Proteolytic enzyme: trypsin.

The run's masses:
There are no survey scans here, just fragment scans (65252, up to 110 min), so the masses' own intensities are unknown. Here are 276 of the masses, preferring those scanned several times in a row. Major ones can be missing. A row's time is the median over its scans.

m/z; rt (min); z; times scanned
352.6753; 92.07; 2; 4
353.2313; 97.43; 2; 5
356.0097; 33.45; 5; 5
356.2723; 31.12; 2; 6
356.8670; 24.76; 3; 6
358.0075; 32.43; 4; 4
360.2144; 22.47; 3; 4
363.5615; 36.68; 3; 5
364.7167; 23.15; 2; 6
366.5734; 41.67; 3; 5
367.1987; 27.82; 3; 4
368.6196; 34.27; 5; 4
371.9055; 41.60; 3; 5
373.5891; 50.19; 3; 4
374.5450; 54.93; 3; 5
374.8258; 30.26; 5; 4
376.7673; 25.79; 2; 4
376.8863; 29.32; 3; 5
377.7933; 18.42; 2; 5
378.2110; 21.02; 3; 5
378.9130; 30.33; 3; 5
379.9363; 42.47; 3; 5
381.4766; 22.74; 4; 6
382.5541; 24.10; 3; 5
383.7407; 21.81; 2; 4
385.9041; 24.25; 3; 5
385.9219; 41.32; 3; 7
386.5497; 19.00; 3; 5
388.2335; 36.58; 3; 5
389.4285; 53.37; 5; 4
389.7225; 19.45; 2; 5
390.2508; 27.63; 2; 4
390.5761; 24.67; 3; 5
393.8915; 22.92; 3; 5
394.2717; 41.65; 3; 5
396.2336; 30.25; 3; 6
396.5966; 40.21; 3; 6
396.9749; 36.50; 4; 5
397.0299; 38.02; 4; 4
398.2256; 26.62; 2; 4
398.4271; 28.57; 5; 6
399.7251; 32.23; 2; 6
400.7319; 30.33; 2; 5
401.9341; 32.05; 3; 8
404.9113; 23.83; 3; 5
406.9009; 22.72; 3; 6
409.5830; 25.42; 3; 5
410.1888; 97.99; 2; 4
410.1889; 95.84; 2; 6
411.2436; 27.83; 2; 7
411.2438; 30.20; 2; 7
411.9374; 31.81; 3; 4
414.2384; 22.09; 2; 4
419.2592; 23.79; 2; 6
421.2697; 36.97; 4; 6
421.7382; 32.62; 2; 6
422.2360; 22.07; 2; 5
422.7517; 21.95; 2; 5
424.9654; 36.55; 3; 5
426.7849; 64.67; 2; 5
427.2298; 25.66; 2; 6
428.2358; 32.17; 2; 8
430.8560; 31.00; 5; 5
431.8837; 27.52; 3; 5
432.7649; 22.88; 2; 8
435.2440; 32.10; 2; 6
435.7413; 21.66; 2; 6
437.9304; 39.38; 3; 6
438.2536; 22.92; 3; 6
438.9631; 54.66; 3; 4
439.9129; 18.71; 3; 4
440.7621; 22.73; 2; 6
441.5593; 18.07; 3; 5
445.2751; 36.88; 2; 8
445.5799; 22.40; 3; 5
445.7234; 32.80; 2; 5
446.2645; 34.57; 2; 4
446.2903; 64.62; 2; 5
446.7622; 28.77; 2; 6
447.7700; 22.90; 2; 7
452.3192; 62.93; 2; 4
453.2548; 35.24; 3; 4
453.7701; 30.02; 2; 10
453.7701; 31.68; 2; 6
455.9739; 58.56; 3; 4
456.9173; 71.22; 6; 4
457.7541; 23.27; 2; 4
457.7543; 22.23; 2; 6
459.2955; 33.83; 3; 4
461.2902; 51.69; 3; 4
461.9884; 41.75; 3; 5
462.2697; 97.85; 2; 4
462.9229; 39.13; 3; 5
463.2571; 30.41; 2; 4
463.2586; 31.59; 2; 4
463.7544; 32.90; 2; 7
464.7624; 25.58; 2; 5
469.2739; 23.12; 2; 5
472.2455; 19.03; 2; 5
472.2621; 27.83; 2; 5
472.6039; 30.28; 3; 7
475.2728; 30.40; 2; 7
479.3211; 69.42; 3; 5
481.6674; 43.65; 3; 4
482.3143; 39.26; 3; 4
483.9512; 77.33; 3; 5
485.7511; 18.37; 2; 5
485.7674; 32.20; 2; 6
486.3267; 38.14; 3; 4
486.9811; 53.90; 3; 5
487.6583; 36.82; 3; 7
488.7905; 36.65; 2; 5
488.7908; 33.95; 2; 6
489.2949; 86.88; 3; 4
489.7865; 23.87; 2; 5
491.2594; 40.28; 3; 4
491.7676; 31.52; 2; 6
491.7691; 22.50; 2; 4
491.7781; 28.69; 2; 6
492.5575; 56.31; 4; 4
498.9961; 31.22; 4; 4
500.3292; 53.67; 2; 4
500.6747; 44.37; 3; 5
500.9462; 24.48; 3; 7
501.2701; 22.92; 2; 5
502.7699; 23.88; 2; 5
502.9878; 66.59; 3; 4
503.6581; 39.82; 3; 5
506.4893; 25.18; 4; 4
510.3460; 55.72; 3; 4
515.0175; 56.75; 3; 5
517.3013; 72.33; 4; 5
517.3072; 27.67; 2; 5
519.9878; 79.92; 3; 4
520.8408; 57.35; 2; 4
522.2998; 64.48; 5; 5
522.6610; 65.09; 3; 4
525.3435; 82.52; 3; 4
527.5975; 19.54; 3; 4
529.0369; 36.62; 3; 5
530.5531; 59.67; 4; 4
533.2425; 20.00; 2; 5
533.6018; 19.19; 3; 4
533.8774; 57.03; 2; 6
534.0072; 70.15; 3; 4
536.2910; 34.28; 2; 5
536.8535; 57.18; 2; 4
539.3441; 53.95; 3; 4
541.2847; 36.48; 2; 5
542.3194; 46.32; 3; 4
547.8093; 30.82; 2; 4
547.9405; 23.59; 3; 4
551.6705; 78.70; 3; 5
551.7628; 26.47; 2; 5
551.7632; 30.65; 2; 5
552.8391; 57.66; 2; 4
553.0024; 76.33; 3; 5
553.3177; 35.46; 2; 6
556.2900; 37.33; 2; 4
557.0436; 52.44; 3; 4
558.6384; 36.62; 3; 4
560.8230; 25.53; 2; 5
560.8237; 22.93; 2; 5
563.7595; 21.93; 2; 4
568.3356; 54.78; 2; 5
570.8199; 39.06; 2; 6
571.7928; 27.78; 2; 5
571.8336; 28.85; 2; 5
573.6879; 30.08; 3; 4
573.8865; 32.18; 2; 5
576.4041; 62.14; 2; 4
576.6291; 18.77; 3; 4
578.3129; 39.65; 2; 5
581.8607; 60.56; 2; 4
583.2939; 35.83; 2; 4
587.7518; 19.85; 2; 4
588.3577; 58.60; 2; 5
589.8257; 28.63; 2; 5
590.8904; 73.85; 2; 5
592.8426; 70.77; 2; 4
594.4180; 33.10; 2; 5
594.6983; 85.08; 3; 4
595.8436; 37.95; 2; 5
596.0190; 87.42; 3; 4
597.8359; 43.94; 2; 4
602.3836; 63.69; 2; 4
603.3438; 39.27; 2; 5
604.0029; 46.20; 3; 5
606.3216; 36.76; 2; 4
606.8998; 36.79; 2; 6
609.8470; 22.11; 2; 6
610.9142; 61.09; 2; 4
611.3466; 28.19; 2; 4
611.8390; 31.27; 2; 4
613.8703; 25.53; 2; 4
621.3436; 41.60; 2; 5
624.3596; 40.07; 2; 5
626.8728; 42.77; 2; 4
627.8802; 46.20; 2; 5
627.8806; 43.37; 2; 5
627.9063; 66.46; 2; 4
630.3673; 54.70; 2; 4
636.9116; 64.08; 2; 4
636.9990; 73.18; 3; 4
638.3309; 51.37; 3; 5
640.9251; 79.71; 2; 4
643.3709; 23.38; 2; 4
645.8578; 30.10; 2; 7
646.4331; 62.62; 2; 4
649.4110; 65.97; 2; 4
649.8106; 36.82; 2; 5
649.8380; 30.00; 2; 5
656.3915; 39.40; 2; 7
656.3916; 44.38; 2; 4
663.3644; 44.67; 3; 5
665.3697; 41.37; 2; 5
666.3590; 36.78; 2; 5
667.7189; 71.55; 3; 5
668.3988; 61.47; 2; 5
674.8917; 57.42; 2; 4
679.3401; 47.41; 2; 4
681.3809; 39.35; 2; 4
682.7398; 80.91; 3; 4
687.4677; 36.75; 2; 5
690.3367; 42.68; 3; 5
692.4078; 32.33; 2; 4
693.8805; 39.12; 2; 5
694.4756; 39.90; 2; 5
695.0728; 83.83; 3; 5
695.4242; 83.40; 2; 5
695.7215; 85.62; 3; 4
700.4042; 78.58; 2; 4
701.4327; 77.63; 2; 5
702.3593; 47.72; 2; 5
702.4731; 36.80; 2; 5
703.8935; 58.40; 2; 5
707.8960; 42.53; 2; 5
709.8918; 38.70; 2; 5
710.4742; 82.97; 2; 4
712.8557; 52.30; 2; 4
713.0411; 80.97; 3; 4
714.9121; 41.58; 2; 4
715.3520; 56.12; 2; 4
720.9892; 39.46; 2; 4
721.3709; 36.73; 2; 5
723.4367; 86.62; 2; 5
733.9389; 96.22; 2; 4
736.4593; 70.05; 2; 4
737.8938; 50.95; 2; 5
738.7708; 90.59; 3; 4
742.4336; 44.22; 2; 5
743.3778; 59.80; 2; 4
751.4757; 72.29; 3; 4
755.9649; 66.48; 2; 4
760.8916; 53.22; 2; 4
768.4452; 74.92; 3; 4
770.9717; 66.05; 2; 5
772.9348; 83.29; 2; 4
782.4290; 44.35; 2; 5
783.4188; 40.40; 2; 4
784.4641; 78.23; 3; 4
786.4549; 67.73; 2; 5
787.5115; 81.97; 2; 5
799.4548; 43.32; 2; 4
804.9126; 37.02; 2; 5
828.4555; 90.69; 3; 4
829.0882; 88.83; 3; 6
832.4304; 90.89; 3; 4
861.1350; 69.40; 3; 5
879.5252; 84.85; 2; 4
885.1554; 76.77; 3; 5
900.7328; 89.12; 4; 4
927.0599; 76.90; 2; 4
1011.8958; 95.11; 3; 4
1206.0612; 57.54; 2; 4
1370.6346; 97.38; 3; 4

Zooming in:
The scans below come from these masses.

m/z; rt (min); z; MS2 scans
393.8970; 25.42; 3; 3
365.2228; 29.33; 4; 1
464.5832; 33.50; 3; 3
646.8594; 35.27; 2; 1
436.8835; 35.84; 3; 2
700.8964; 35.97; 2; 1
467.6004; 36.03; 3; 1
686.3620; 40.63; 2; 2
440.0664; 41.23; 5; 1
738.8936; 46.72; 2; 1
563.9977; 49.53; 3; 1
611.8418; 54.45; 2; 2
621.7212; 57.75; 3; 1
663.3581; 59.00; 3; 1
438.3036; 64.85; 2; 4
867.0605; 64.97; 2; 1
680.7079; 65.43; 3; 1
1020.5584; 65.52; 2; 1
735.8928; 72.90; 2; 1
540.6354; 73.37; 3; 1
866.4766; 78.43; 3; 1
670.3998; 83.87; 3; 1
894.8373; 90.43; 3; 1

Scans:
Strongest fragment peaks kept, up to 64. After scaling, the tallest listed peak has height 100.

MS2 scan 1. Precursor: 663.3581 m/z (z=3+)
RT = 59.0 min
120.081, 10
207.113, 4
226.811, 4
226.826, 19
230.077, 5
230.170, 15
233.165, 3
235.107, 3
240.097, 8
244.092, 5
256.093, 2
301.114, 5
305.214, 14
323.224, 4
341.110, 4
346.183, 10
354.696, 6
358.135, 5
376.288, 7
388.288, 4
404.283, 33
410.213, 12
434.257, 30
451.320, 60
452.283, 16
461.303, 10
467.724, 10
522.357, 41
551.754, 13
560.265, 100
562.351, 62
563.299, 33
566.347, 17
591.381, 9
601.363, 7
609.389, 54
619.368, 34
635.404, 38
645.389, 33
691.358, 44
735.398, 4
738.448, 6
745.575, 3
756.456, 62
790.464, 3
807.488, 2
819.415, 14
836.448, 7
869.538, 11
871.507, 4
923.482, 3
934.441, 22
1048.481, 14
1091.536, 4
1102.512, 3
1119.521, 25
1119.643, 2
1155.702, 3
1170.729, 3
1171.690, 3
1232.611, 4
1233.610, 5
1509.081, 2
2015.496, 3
Labelled peaks: immonium F 120.081; FS-28 internal 207.113; DN internal 230.077; FS internal 235.107; QD internal 244.092; DNA internal 301.114; cleaved tag 305.214; QDN internal 358.135; b1 434.257; y1 451.320; y2 522.357; b2 563.299; y3-18 591.381; y3 609.389; b3 691.358; y4-18 738.448; y4 756.456; b4 819.415; y5 869.538; b5 934.441; b6 1048.481; b7 1119.521; b8 1232.611; b8 isotope 1233.610
First choice: (tmtpro)-EEQQDNAIFSAK(tmtpro) (99%)
Looks chimeric with: (tmtpro)-FPEGTSEEQIDK(tmtpro) (3+), giving y2 566.347; b4 735.398; y4 807.488; b5 836.448; b6 923.482

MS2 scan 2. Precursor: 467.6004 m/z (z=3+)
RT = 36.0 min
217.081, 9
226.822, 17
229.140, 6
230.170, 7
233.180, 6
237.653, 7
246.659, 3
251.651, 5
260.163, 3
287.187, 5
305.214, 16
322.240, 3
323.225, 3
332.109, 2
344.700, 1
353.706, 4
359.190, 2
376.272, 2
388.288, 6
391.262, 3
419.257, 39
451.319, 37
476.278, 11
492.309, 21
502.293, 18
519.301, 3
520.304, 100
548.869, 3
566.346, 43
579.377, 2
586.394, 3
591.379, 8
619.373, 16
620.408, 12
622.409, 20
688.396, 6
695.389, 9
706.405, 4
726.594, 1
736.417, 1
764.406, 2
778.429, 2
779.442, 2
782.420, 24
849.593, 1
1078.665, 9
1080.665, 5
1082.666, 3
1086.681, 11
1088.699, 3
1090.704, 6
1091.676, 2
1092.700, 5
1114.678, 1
Labelled peaks: SE internal 217.081; cleaved tag 305.214; SED internal 332.109; a1 391.262; b1 419.257; y1 451.319; a2 492.309; b2-18 502.293; b2 520.304; y2 566.346; a3 591.379; b3 619.373; b4-18 688.396; y3 695.389; b4 706.405; y4-18 764.406; y4 782.420
First choice: (tmtpro)-NTVSEDK(tmtpro) (99%)

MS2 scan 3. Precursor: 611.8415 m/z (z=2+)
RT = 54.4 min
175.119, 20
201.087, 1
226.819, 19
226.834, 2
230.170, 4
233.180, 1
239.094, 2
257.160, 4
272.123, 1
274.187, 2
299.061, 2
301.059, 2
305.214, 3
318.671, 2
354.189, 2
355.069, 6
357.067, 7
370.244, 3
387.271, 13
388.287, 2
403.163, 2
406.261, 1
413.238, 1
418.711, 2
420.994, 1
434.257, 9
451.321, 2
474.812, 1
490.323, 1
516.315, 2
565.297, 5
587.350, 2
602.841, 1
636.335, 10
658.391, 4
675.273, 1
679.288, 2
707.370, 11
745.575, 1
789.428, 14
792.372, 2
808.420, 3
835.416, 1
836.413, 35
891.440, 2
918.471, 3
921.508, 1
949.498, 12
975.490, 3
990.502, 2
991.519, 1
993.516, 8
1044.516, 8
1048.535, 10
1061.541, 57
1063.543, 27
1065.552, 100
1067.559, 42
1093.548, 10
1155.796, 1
Labelled peaks: y1 175.119; y2-17 257.160; AAE internal 272.123; y2 274.187; cleaved tag 305.214; y3-17 370.244; y3 387.271; MAAE internal 403.163; a1 406.261; AEIV internal 413.238; b1 434.257; y4 516.315; b2 565.297; y5 587.350; precursor-18^2 602.841; b3 636.335; y6 658.391; b4 707.370; y7 789.428; a5 808.420; b5 836.413; a6 921.508; b6 949.498
First choice: (tmtpro)-EMAAEIVR (99%)

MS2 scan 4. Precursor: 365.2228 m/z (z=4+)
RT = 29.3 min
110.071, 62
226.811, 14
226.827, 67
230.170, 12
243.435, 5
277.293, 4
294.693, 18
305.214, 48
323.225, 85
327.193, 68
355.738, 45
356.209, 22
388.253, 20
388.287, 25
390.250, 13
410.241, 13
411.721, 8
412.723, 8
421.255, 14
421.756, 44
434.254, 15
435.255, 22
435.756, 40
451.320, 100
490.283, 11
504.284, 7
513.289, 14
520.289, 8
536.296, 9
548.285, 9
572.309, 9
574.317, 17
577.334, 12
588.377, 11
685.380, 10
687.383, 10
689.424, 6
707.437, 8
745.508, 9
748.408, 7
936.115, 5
Labelled peaks: none made
First choice: unassigned

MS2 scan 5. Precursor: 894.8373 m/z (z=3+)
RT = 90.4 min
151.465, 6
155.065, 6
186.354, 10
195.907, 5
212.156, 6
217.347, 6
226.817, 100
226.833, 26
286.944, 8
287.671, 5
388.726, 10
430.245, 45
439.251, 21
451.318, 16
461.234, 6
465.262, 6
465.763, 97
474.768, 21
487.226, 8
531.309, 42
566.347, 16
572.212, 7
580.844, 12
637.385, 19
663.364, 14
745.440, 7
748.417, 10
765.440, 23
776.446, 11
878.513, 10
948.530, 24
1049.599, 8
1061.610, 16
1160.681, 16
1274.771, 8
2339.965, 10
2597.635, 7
Labelled peaks: y1 451.318; y2 566.347; y3 637.385; b4 663.364; y4-17 748.417; y4 765.440; b5 776.446; y5 878.513; b7 948.530; y7 1049.599; b8 1061.610; b9 1160.681
First choice: (tmtpro)-SGDVLTALVLMQTGNIQADK(tmtpro) (99%)

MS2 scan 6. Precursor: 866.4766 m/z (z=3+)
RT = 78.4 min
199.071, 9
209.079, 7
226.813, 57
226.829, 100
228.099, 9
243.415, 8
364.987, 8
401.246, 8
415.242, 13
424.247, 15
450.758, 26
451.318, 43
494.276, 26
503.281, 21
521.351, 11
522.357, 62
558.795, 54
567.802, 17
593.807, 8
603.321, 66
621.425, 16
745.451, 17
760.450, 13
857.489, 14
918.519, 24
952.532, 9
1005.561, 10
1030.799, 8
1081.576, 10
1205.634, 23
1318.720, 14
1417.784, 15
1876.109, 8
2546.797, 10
Labelled peaks: y5-18^2 424.247; y1 451.318; y2 522.357; y3 621.425; b4 760.450; b6 918.519; y6 952.532; b7 1005.561; y7 1081.576; b9 1205.634; b10 1318.720; b11 1417.784
First choice: (tmtpro)-LVNESASEALVVESDEVAK(tmtpro) (99%)

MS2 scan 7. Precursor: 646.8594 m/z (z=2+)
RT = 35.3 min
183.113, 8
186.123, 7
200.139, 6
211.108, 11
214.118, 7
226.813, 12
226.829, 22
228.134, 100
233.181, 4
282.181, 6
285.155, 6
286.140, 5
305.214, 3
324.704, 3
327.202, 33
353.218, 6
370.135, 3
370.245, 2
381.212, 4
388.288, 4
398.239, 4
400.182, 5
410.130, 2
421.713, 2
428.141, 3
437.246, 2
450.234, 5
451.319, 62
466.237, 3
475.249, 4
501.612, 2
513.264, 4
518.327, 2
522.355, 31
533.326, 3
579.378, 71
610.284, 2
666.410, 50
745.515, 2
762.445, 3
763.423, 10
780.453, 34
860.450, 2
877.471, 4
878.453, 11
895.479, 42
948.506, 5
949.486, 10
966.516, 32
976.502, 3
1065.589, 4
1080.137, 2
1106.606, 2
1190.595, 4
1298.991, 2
Labelled peaks: NV-28 internal 186.123; a2 200.139; b2-17 211.108; NV internal 214.118; b2 228.134; NVA internal 285.155; VAD internal 286.140; cleaved tag 305.214; b3 327.202; a4 370.245; b4-17 381.212; b4 398.239; NVAD internal 400.182; y1 451.319; y7-17^2 475.249; b5 513.264; y2 522.355; y3 579.378; b6-17 610.284; y4 666.410; y5-18 762.445; y5-17 763.423; y5 780.453; y6-18 877.471; y6-17 878.453; y6 895.479; y7-18 948.506; y7-17 949.486; y7 966.516; y8 1065.589
First choice: LNVADNSGAK(tmtpro) (99%)

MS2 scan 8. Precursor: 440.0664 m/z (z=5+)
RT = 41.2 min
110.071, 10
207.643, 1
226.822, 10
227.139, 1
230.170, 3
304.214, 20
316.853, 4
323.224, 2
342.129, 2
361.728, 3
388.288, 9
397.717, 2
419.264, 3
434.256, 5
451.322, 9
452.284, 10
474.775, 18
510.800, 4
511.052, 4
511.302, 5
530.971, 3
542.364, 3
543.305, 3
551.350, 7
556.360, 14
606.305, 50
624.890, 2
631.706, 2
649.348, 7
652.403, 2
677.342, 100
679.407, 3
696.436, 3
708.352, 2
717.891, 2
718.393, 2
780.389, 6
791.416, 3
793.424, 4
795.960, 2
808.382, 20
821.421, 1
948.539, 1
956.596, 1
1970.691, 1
Labelled peaks: immonium H 110.071; y2^2 304.214; y5^3 316.853; PED internal 342.129; y3^2 361.728; b1 452.284; y5^2 474.775; y6^2 543.305; b2 551.350; b4^2 556.360; b5^2 624.890; b3 679.407; y5 948.539
First choice: (tmtpro)-FVQK(tmtpro)HPEDK(tmtpro)R (99%)

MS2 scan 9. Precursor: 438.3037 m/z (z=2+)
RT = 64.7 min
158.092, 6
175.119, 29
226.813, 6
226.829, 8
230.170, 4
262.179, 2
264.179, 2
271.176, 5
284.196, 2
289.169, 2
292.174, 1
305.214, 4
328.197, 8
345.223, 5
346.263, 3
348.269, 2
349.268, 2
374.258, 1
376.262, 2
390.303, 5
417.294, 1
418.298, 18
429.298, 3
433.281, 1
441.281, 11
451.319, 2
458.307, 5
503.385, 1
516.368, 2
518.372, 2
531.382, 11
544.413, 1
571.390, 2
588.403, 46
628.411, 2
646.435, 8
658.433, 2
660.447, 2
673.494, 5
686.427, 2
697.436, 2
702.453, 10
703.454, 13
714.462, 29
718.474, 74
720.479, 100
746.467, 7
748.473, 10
Labelled peaks: none made
First choice: no confident match

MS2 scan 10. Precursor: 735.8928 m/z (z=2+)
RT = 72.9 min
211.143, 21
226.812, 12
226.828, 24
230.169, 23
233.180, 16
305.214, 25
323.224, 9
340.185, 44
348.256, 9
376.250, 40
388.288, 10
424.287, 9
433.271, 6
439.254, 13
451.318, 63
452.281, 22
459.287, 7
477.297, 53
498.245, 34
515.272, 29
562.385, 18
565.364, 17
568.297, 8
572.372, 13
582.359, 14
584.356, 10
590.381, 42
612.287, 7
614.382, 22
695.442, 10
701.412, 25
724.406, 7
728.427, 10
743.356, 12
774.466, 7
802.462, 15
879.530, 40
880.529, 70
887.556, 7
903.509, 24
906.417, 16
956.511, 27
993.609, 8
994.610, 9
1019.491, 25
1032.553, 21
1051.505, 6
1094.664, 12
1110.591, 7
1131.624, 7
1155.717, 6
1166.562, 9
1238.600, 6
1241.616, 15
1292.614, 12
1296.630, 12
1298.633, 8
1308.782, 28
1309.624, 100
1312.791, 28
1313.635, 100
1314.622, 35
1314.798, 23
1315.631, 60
Labelled peaks: cleaved tag 305.214; a1 424.287; b1 452.281; y4-17 498.245; y4 515.272; b2 565.364; y5-17 612.287; b3 728.427; y7 743.356; y8 906.417; b6 956.511; y9 1019.491; b8 1110.591
First choice: (tmtpro)-FLYGGNPGWR (99%)

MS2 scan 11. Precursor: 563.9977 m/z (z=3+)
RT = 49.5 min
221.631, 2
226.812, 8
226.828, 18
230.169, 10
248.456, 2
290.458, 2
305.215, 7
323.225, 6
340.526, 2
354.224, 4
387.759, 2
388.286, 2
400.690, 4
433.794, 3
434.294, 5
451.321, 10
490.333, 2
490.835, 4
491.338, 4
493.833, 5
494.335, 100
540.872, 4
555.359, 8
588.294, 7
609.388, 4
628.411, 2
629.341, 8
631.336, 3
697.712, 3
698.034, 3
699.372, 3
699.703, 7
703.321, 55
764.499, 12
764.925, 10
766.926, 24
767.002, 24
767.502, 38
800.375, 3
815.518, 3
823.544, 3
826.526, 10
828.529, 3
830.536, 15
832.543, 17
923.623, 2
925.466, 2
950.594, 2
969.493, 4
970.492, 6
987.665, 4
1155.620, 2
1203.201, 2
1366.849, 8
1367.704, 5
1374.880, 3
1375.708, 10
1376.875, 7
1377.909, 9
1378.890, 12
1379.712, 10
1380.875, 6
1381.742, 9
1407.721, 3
Labelled peaks: cleaved tag 305.215; y4-17^2 387.759; y1-17 434.294; y1 451.321; y6^2 494.335; b3 588.294; b4 703.321; b5 800.375; y6 987.665
First choice: (tmtpro)-N(-nh3)GEDPVAIRK(tmtpro) (50%)

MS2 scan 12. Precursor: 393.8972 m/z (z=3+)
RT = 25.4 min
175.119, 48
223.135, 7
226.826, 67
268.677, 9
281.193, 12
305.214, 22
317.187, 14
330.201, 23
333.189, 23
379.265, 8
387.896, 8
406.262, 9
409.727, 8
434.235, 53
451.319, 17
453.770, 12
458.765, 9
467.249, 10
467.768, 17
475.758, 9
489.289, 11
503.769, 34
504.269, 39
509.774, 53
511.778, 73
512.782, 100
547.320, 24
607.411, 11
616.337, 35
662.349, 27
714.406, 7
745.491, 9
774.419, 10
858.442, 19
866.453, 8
Labelled peaks: y1 175.119; cleaved tag 305.214; b3^2 317.187; y3 333.189; precursor-18^3 387.896; y7^2 409.727; y4 434.235; b6-18^2 458.765; b6^2 467.768; y5 547.320; b3-17 616.337; y6 662.349
First choice: (tmtpro)-GRDITSAR (99%)

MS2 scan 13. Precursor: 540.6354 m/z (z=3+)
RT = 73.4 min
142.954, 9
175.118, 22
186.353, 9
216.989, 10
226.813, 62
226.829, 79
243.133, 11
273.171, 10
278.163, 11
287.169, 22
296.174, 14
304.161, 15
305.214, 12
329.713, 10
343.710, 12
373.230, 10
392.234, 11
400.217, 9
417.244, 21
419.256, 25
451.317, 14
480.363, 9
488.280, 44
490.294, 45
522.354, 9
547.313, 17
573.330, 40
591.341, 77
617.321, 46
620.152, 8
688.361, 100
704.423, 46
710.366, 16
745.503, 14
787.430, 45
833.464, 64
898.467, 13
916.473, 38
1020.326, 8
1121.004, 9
Labelled peaks: y1 175.118; LE internal 243.133; y2 304.161; cleaved tag 305.214; y3-17 400.217; y3 417.244; b1 419.256; y4 488.280; b2 490.294; b3-18 573.330; b3 591.341; y5 617.321; y6 688.361; b4 704.423; y7 787.430; b5 833.464; y8-18 898.467; y8 916.473
First choice: (tmtpro)-NATLEVAEALER (99%)

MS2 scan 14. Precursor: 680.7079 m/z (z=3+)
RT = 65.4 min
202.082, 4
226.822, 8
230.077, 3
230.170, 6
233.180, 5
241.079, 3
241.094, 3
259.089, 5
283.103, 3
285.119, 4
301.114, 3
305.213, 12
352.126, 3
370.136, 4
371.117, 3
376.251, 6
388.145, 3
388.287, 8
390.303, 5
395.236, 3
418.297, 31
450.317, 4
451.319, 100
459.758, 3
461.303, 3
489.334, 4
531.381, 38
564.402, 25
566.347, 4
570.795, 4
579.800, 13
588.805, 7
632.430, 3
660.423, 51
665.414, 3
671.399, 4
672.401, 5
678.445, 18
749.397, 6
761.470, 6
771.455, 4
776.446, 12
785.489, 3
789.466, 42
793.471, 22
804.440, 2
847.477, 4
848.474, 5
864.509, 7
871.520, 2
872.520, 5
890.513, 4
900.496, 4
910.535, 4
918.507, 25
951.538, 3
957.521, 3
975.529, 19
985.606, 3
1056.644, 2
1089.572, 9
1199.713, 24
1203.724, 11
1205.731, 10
Labelled peaks: NS internal 202.082; DN internal 230.077; EE-18 internal 241.079; EE internal 259.089; EGN-18 internal 283.103; EGN internal 301.114; cleaved tag 305.213; EGNS internal 388.145; a1 390.303; b1 418.297; y1 451.319; b2 531.381; y2 564.402; a3 632.430; b3 660.423; y3 678.445; a4 761.470; b4-18 771.455; y4-17 776.446; b4 789.466; y4 793.471; y5-17 847.477; y5 864.509; a5 890.513; b5-18 900.496; b5 918.507; y6 951.538; b6-18 957.521; b6 975.529; b7 1089.572
First choice: (tmtpro)-LLEEEGNSADNLK(tmtpro) (99%)

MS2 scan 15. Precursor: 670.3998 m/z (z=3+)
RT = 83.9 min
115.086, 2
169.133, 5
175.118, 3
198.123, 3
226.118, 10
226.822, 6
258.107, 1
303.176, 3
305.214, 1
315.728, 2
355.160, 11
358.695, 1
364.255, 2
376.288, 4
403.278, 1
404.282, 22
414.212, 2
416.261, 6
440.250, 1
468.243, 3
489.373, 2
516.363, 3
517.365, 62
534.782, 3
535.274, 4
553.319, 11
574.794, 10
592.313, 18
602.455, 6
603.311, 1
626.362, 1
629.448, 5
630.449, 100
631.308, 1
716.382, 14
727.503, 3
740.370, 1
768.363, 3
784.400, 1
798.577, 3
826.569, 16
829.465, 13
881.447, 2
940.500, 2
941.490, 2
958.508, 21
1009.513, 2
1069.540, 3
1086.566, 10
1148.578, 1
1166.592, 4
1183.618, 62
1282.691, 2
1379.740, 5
Labelled peaks: y1 175.118; PQ-28 internal 198.123; PQ internal 226.118; QE internal 258.107; y2 303.176; cleaved tag 305.214; PQE internal 355.160; y5^2 358.695; a1 376.288; b1 404.282; LYH internal 414.212; y3 416.261; PQEL internal 468.243; a2 489.373; b2 517.365; y8-18^2 534.782; y8-17^2 535.274; y4 553.319; y9^2 592.313; a3 602.455; b3 630.449; PQELY internal 631.308; y5 716.382; b4 727.503; PQELYH internal 768.363; a5 798.577; b5 826.569; y6 829.465; y7-18 940.500; y7-17 941.490; y7 958.508; y8-17 1069.540; y8 1086.566; y9-17 1166.592; y9 1183.618; y10 1282.691; y11 1379.740
First choice: (tmtpro)-VLIPVPQELYHLQR (99%)

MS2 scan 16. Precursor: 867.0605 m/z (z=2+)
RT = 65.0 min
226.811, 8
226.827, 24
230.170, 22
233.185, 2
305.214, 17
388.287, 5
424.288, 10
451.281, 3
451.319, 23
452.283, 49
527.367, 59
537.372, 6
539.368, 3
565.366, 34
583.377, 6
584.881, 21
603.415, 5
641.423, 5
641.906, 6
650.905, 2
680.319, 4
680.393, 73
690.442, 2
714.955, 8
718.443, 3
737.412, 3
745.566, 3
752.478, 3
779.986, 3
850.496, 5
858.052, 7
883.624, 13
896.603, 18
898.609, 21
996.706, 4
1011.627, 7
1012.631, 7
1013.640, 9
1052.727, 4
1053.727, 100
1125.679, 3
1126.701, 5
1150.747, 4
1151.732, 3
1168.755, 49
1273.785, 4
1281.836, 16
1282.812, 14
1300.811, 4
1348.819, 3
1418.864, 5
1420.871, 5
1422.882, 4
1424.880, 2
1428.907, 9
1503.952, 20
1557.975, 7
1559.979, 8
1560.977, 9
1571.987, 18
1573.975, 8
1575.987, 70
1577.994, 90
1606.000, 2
Labelled peaks: cleaved tag 305.214; a1 424.288; y1 451.319; b1 452.283; y4^2 527.367; a2 537.372; b2 565.366; y5^2 584.881; GLK(tmtpro) internal 603.415; y6^2 641.423; b6^2 641.906; b3 680.393; N(deam)GLK(tmtpro) internal 718.443; b4 737.412; b5 850.496; precursor-18^2 858.052; y2 883.624; y3 996.706; y4 1053.727; y5-17 1151.732; y5 1168.755; y6 1281.836; b6 1282.812
First choice: (tmtpro)-FIN(deam)GLK(tmtpro)K(tmtpro) (99%)

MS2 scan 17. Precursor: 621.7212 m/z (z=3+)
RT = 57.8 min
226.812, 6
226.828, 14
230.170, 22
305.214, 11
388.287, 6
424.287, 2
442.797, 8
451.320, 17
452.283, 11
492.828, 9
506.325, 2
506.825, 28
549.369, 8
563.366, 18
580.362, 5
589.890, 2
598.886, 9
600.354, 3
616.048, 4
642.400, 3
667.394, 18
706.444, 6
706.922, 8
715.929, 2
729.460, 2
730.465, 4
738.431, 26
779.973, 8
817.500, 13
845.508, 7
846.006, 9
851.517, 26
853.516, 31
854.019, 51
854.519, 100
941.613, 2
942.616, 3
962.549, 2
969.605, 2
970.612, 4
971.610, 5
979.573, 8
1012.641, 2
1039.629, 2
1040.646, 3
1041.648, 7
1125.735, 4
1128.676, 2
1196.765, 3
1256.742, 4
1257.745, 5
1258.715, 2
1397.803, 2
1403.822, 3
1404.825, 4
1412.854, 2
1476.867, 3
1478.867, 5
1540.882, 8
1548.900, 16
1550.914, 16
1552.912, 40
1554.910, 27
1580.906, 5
Labelled peaks: cleaved tag 305.214; a1 424.287; b2^2 442.797; y1 451.320; b1 452.283; b3^2 506.825; b4^2 563.366; y2 580.362; b5^2 598.886; precursor-17^3 616.048; b6^2 642.400; y3 667.394; y7^2 706.444; b7^2 706.922; y4 738.431; y5 851.517; y6-17 962.549; y6 979.573; b3 1012.641; b4 1125.735; b5 1196.765
First choice: (tmtpro)-FK(tmtpro)QIASEK(tmtpro) (99%)

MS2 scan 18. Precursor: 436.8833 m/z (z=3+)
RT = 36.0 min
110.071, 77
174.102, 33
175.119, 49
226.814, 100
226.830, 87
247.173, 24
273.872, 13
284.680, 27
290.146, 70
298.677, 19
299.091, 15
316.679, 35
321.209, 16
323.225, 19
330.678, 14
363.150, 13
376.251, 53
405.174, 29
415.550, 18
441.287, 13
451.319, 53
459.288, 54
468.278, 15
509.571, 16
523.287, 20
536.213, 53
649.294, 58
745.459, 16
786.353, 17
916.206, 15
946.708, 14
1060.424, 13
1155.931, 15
Labelled peaks: immonium H 110.071; y1 175.119; y2 290.146; b3^2 330.678; b1 376.251; y3 405.174; precursor-64^3 415.550; b2-64 459.288; b2 523.287; y4 536.213; y5 649.294; y6 786.353
First choice: (tmtpro)-AM(ox)HLMDDR (99%)

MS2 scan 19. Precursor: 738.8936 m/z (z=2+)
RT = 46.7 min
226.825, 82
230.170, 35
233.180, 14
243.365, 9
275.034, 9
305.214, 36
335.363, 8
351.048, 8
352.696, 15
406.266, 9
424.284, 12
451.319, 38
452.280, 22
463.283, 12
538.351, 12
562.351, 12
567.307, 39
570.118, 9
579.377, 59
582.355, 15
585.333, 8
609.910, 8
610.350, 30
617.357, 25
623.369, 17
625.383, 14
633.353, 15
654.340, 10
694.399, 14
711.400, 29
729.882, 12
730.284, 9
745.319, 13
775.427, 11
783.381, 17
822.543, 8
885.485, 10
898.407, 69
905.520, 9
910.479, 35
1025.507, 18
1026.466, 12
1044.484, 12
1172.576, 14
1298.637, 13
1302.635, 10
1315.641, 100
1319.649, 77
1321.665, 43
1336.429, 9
Labelled peaks: cleaved tag 305.214; a1 424.284; y1 451.319; b1 452.280; y2-17 562.351; b2 567.307; y2 579.377; b3 654.340; y3 694.399; precursor-18^2 729.882; b4 783.381; b5 898.407; y5 910.479; y6 1025.507; b6 1026.466
First choice: (tmtpro)-FDSEDQK(tmtpro) (99%)

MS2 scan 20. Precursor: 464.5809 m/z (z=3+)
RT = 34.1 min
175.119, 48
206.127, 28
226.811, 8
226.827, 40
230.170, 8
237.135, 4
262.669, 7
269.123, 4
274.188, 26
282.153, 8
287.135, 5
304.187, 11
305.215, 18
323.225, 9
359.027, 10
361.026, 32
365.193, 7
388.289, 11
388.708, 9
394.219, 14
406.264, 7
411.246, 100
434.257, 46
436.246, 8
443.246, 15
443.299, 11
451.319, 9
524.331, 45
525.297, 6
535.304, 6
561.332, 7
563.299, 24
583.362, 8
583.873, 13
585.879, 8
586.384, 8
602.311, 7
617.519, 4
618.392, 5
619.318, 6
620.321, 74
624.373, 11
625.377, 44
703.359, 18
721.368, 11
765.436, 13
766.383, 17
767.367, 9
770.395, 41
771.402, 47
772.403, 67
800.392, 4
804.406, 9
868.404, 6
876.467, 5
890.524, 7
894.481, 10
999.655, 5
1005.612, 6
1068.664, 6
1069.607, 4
Labelled peaks: y1 175.119; y3^2 206.127; HV internal 237.135; y4^2 262.669; y2 274.188; y5-18^2 304.187; cleaved tag 305.215; y3-17 394.219; a1 406.264; y3 411.246; b1 434.257; precursor-64^3 443.246; y4 524.331; a2 535.304; b2 563.299; b3-18 602.311; b3 620.321; y5 625.377; b4-64 703.359; y7-64 765.436; b5-64 804.406; b5 868.404; y8-64 894.481
First choice: (tmtpro)-EEGM(ox)TIHVR (99%)

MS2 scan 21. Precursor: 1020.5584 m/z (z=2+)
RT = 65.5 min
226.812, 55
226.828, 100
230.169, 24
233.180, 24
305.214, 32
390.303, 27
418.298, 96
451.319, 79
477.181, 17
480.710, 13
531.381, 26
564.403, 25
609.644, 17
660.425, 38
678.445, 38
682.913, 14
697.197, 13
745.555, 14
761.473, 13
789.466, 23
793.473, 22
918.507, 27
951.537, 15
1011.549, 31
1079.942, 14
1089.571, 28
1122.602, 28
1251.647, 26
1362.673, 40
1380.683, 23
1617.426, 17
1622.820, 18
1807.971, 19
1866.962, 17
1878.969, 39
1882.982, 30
Same neutral mass as scan 14, in a different charge state and at about the same time. Recurring here: that scan's b4, b5, b7, y1, y2, y3, y4 and y6.
Labelled peaks: cleaved tag 305.214; a1 390.303; b1 418.298; y1 451.319; b2 531.381; y2 564.403; b3 660.425; y3 678.445; a4 761.473; b4 789.466; y4 793.473; b5 918.507; y6 951.537; precursor-18^2 1011.549; b7 1089.571; y8 1122.602; y9 1251.647; b10 1362.673; y10 1380.683; y12 1622.820
First choice: (tmtpro)-LLEEEGNSADNLK(tmtpro) (99%)

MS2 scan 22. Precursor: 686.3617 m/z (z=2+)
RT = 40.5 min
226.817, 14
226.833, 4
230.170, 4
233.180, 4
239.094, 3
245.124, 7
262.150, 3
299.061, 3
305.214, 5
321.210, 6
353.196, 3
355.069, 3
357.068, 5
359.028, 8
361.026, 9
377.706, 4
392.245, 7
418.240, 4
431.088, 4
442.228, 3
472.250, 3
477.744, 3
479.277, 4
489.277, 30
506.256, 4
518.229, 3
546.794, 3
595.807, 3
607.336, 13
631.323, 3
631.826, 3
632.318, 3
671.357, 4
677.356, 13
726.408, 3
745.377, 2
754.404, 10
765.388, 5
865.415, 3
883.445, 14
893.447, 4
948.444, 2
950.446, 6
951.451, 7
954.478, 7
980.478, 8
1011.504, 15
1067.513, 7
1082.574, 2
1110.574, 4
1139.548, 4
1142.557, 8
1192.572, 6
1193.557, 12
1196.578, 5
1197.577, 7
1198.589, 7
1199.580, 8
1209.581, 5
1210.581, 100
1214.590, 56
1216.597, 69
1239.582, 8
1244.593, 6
Labelled peaks: y2-17 245.124; y2 262.150; cleaved tag 305.214; b1 392.245; y4 418.240; y5-17 472.250; b2 479.277; y5 489.277; b3 607.336; precursor-18^2 677.356; a4 726.408; b4 754.404; y7 765.388; b5 883.445; y8 893.447; b6 954.478; y9 980.478; b7 1011.504; a8 1082.574; b8 1110.574
First choice: (tmtpro)-SSQFEAGVSR (99%)

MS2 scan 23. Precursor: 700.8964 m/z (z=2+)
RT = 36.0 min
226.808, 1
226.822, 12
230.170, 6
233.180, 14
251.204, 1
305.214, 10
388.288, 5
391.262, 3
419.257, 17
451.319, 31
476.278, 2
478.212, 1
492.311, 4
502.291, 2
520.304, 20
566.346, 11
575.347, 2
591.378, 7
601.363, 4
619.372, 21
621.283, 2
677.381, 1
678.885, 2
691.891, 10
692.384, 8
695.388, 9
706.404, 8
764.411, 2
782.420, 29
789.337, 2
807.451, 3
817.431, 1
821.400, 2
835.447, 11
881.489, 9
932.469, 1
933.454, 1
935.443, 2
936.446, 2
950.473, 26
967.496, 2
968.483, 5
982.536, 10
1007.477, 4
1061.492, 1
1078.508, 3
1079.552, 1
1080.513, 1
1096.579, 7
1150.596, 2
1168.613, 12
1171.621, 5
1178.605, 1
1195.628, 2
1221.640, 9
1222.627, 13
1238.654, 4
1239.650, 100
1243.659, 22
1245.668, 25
Same neutral mass as scan 2, at another charge and at about the same time. The peaks in common include scan 2's b1, b2, b3, b4, y1, y2, y3 and y4.
Labelled peaks: cleaved tag 305.214; a1 391.262; b1 419.257; y1 451.319; a2 492.311; b2-18 502.291; b2 520.304; y2 566.346; a3 591.378; b3-18 601.363; b3 619.372; y3-18 677.381; precursor-18^2 691.891; precursor-17^2 692.384; y3 695.388; b4 706.404; y4-18 764.411; y4 782.420; a5 807.451; b5-18 817.431; b5 835.447; y5 881.489; b6-18 932.469; b6-17 933.454; b6 950.473; y6 982.536
First choice: (tmtpro)-NTVSEDK(tmtpro) (99%)

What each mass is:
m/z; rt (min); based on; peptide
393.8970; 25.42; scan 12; (tmtpro)-GRDITSAR
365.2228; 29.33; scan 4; unknown
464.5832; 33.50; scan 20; (tmtpro)-EEGM(ox)TIHVR
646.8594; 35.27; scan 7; LNVADNSGAK(tmtpro)
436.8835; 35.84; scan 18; (tmtpro)-AM(ox)HLMDDR
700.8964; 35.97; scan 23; (tmtpro)-NTVSEDK(tmtpro)
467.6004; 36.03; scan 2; (tmtpro)-NTVSEDK(tmtpro)
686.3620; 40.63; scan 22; (tmtpro)-SSQFEAGVSR
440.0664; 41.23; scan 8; (tmtpro)-FVQK(tmtpro)HPEDK(tmtpro)R
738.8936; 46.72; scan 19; (tmtpro)-FDSEDQK(tmtpro)
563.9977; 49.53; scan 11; (tmtpro)-N(-nh3)GEDPVAIRK(tmtpro) (only a guess)
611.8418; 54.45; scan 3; (tmtpro)-EMAAEIVR
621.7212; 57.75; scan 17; (tmtpro)-FK(tmtpro)QIASEK(tmtpro)
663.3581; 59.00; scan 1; (tmtpro)-EEQQDNAIFSAK(tmtpro)
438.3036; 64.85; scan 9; unknown
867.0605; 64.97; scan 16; (tmtpro)-FIN(deam)GLK(tmtpro)K(tmtpro)
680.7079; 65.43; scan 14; (tmtpro)-LLEEEGNSADNLK(tmtpro)
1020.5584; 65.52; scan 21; (tmtpro)-LLEEEGNSADNLK(tmtpro)
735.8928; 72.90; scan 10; (tmtpro)-FLYGGNPGWR
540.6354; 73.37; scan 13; (tmtpro)-NATLEVAEALER
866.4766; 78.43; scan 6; (tmtpro)-LVNESASEALVVESDEVAK(tmtpro)
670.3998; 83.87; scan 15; (tmtpro)-VLIPVPQELYHLQR
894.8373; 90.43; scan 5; (tmtpro)-SGDVLTALVLMQTGNIQADK(tmtpro)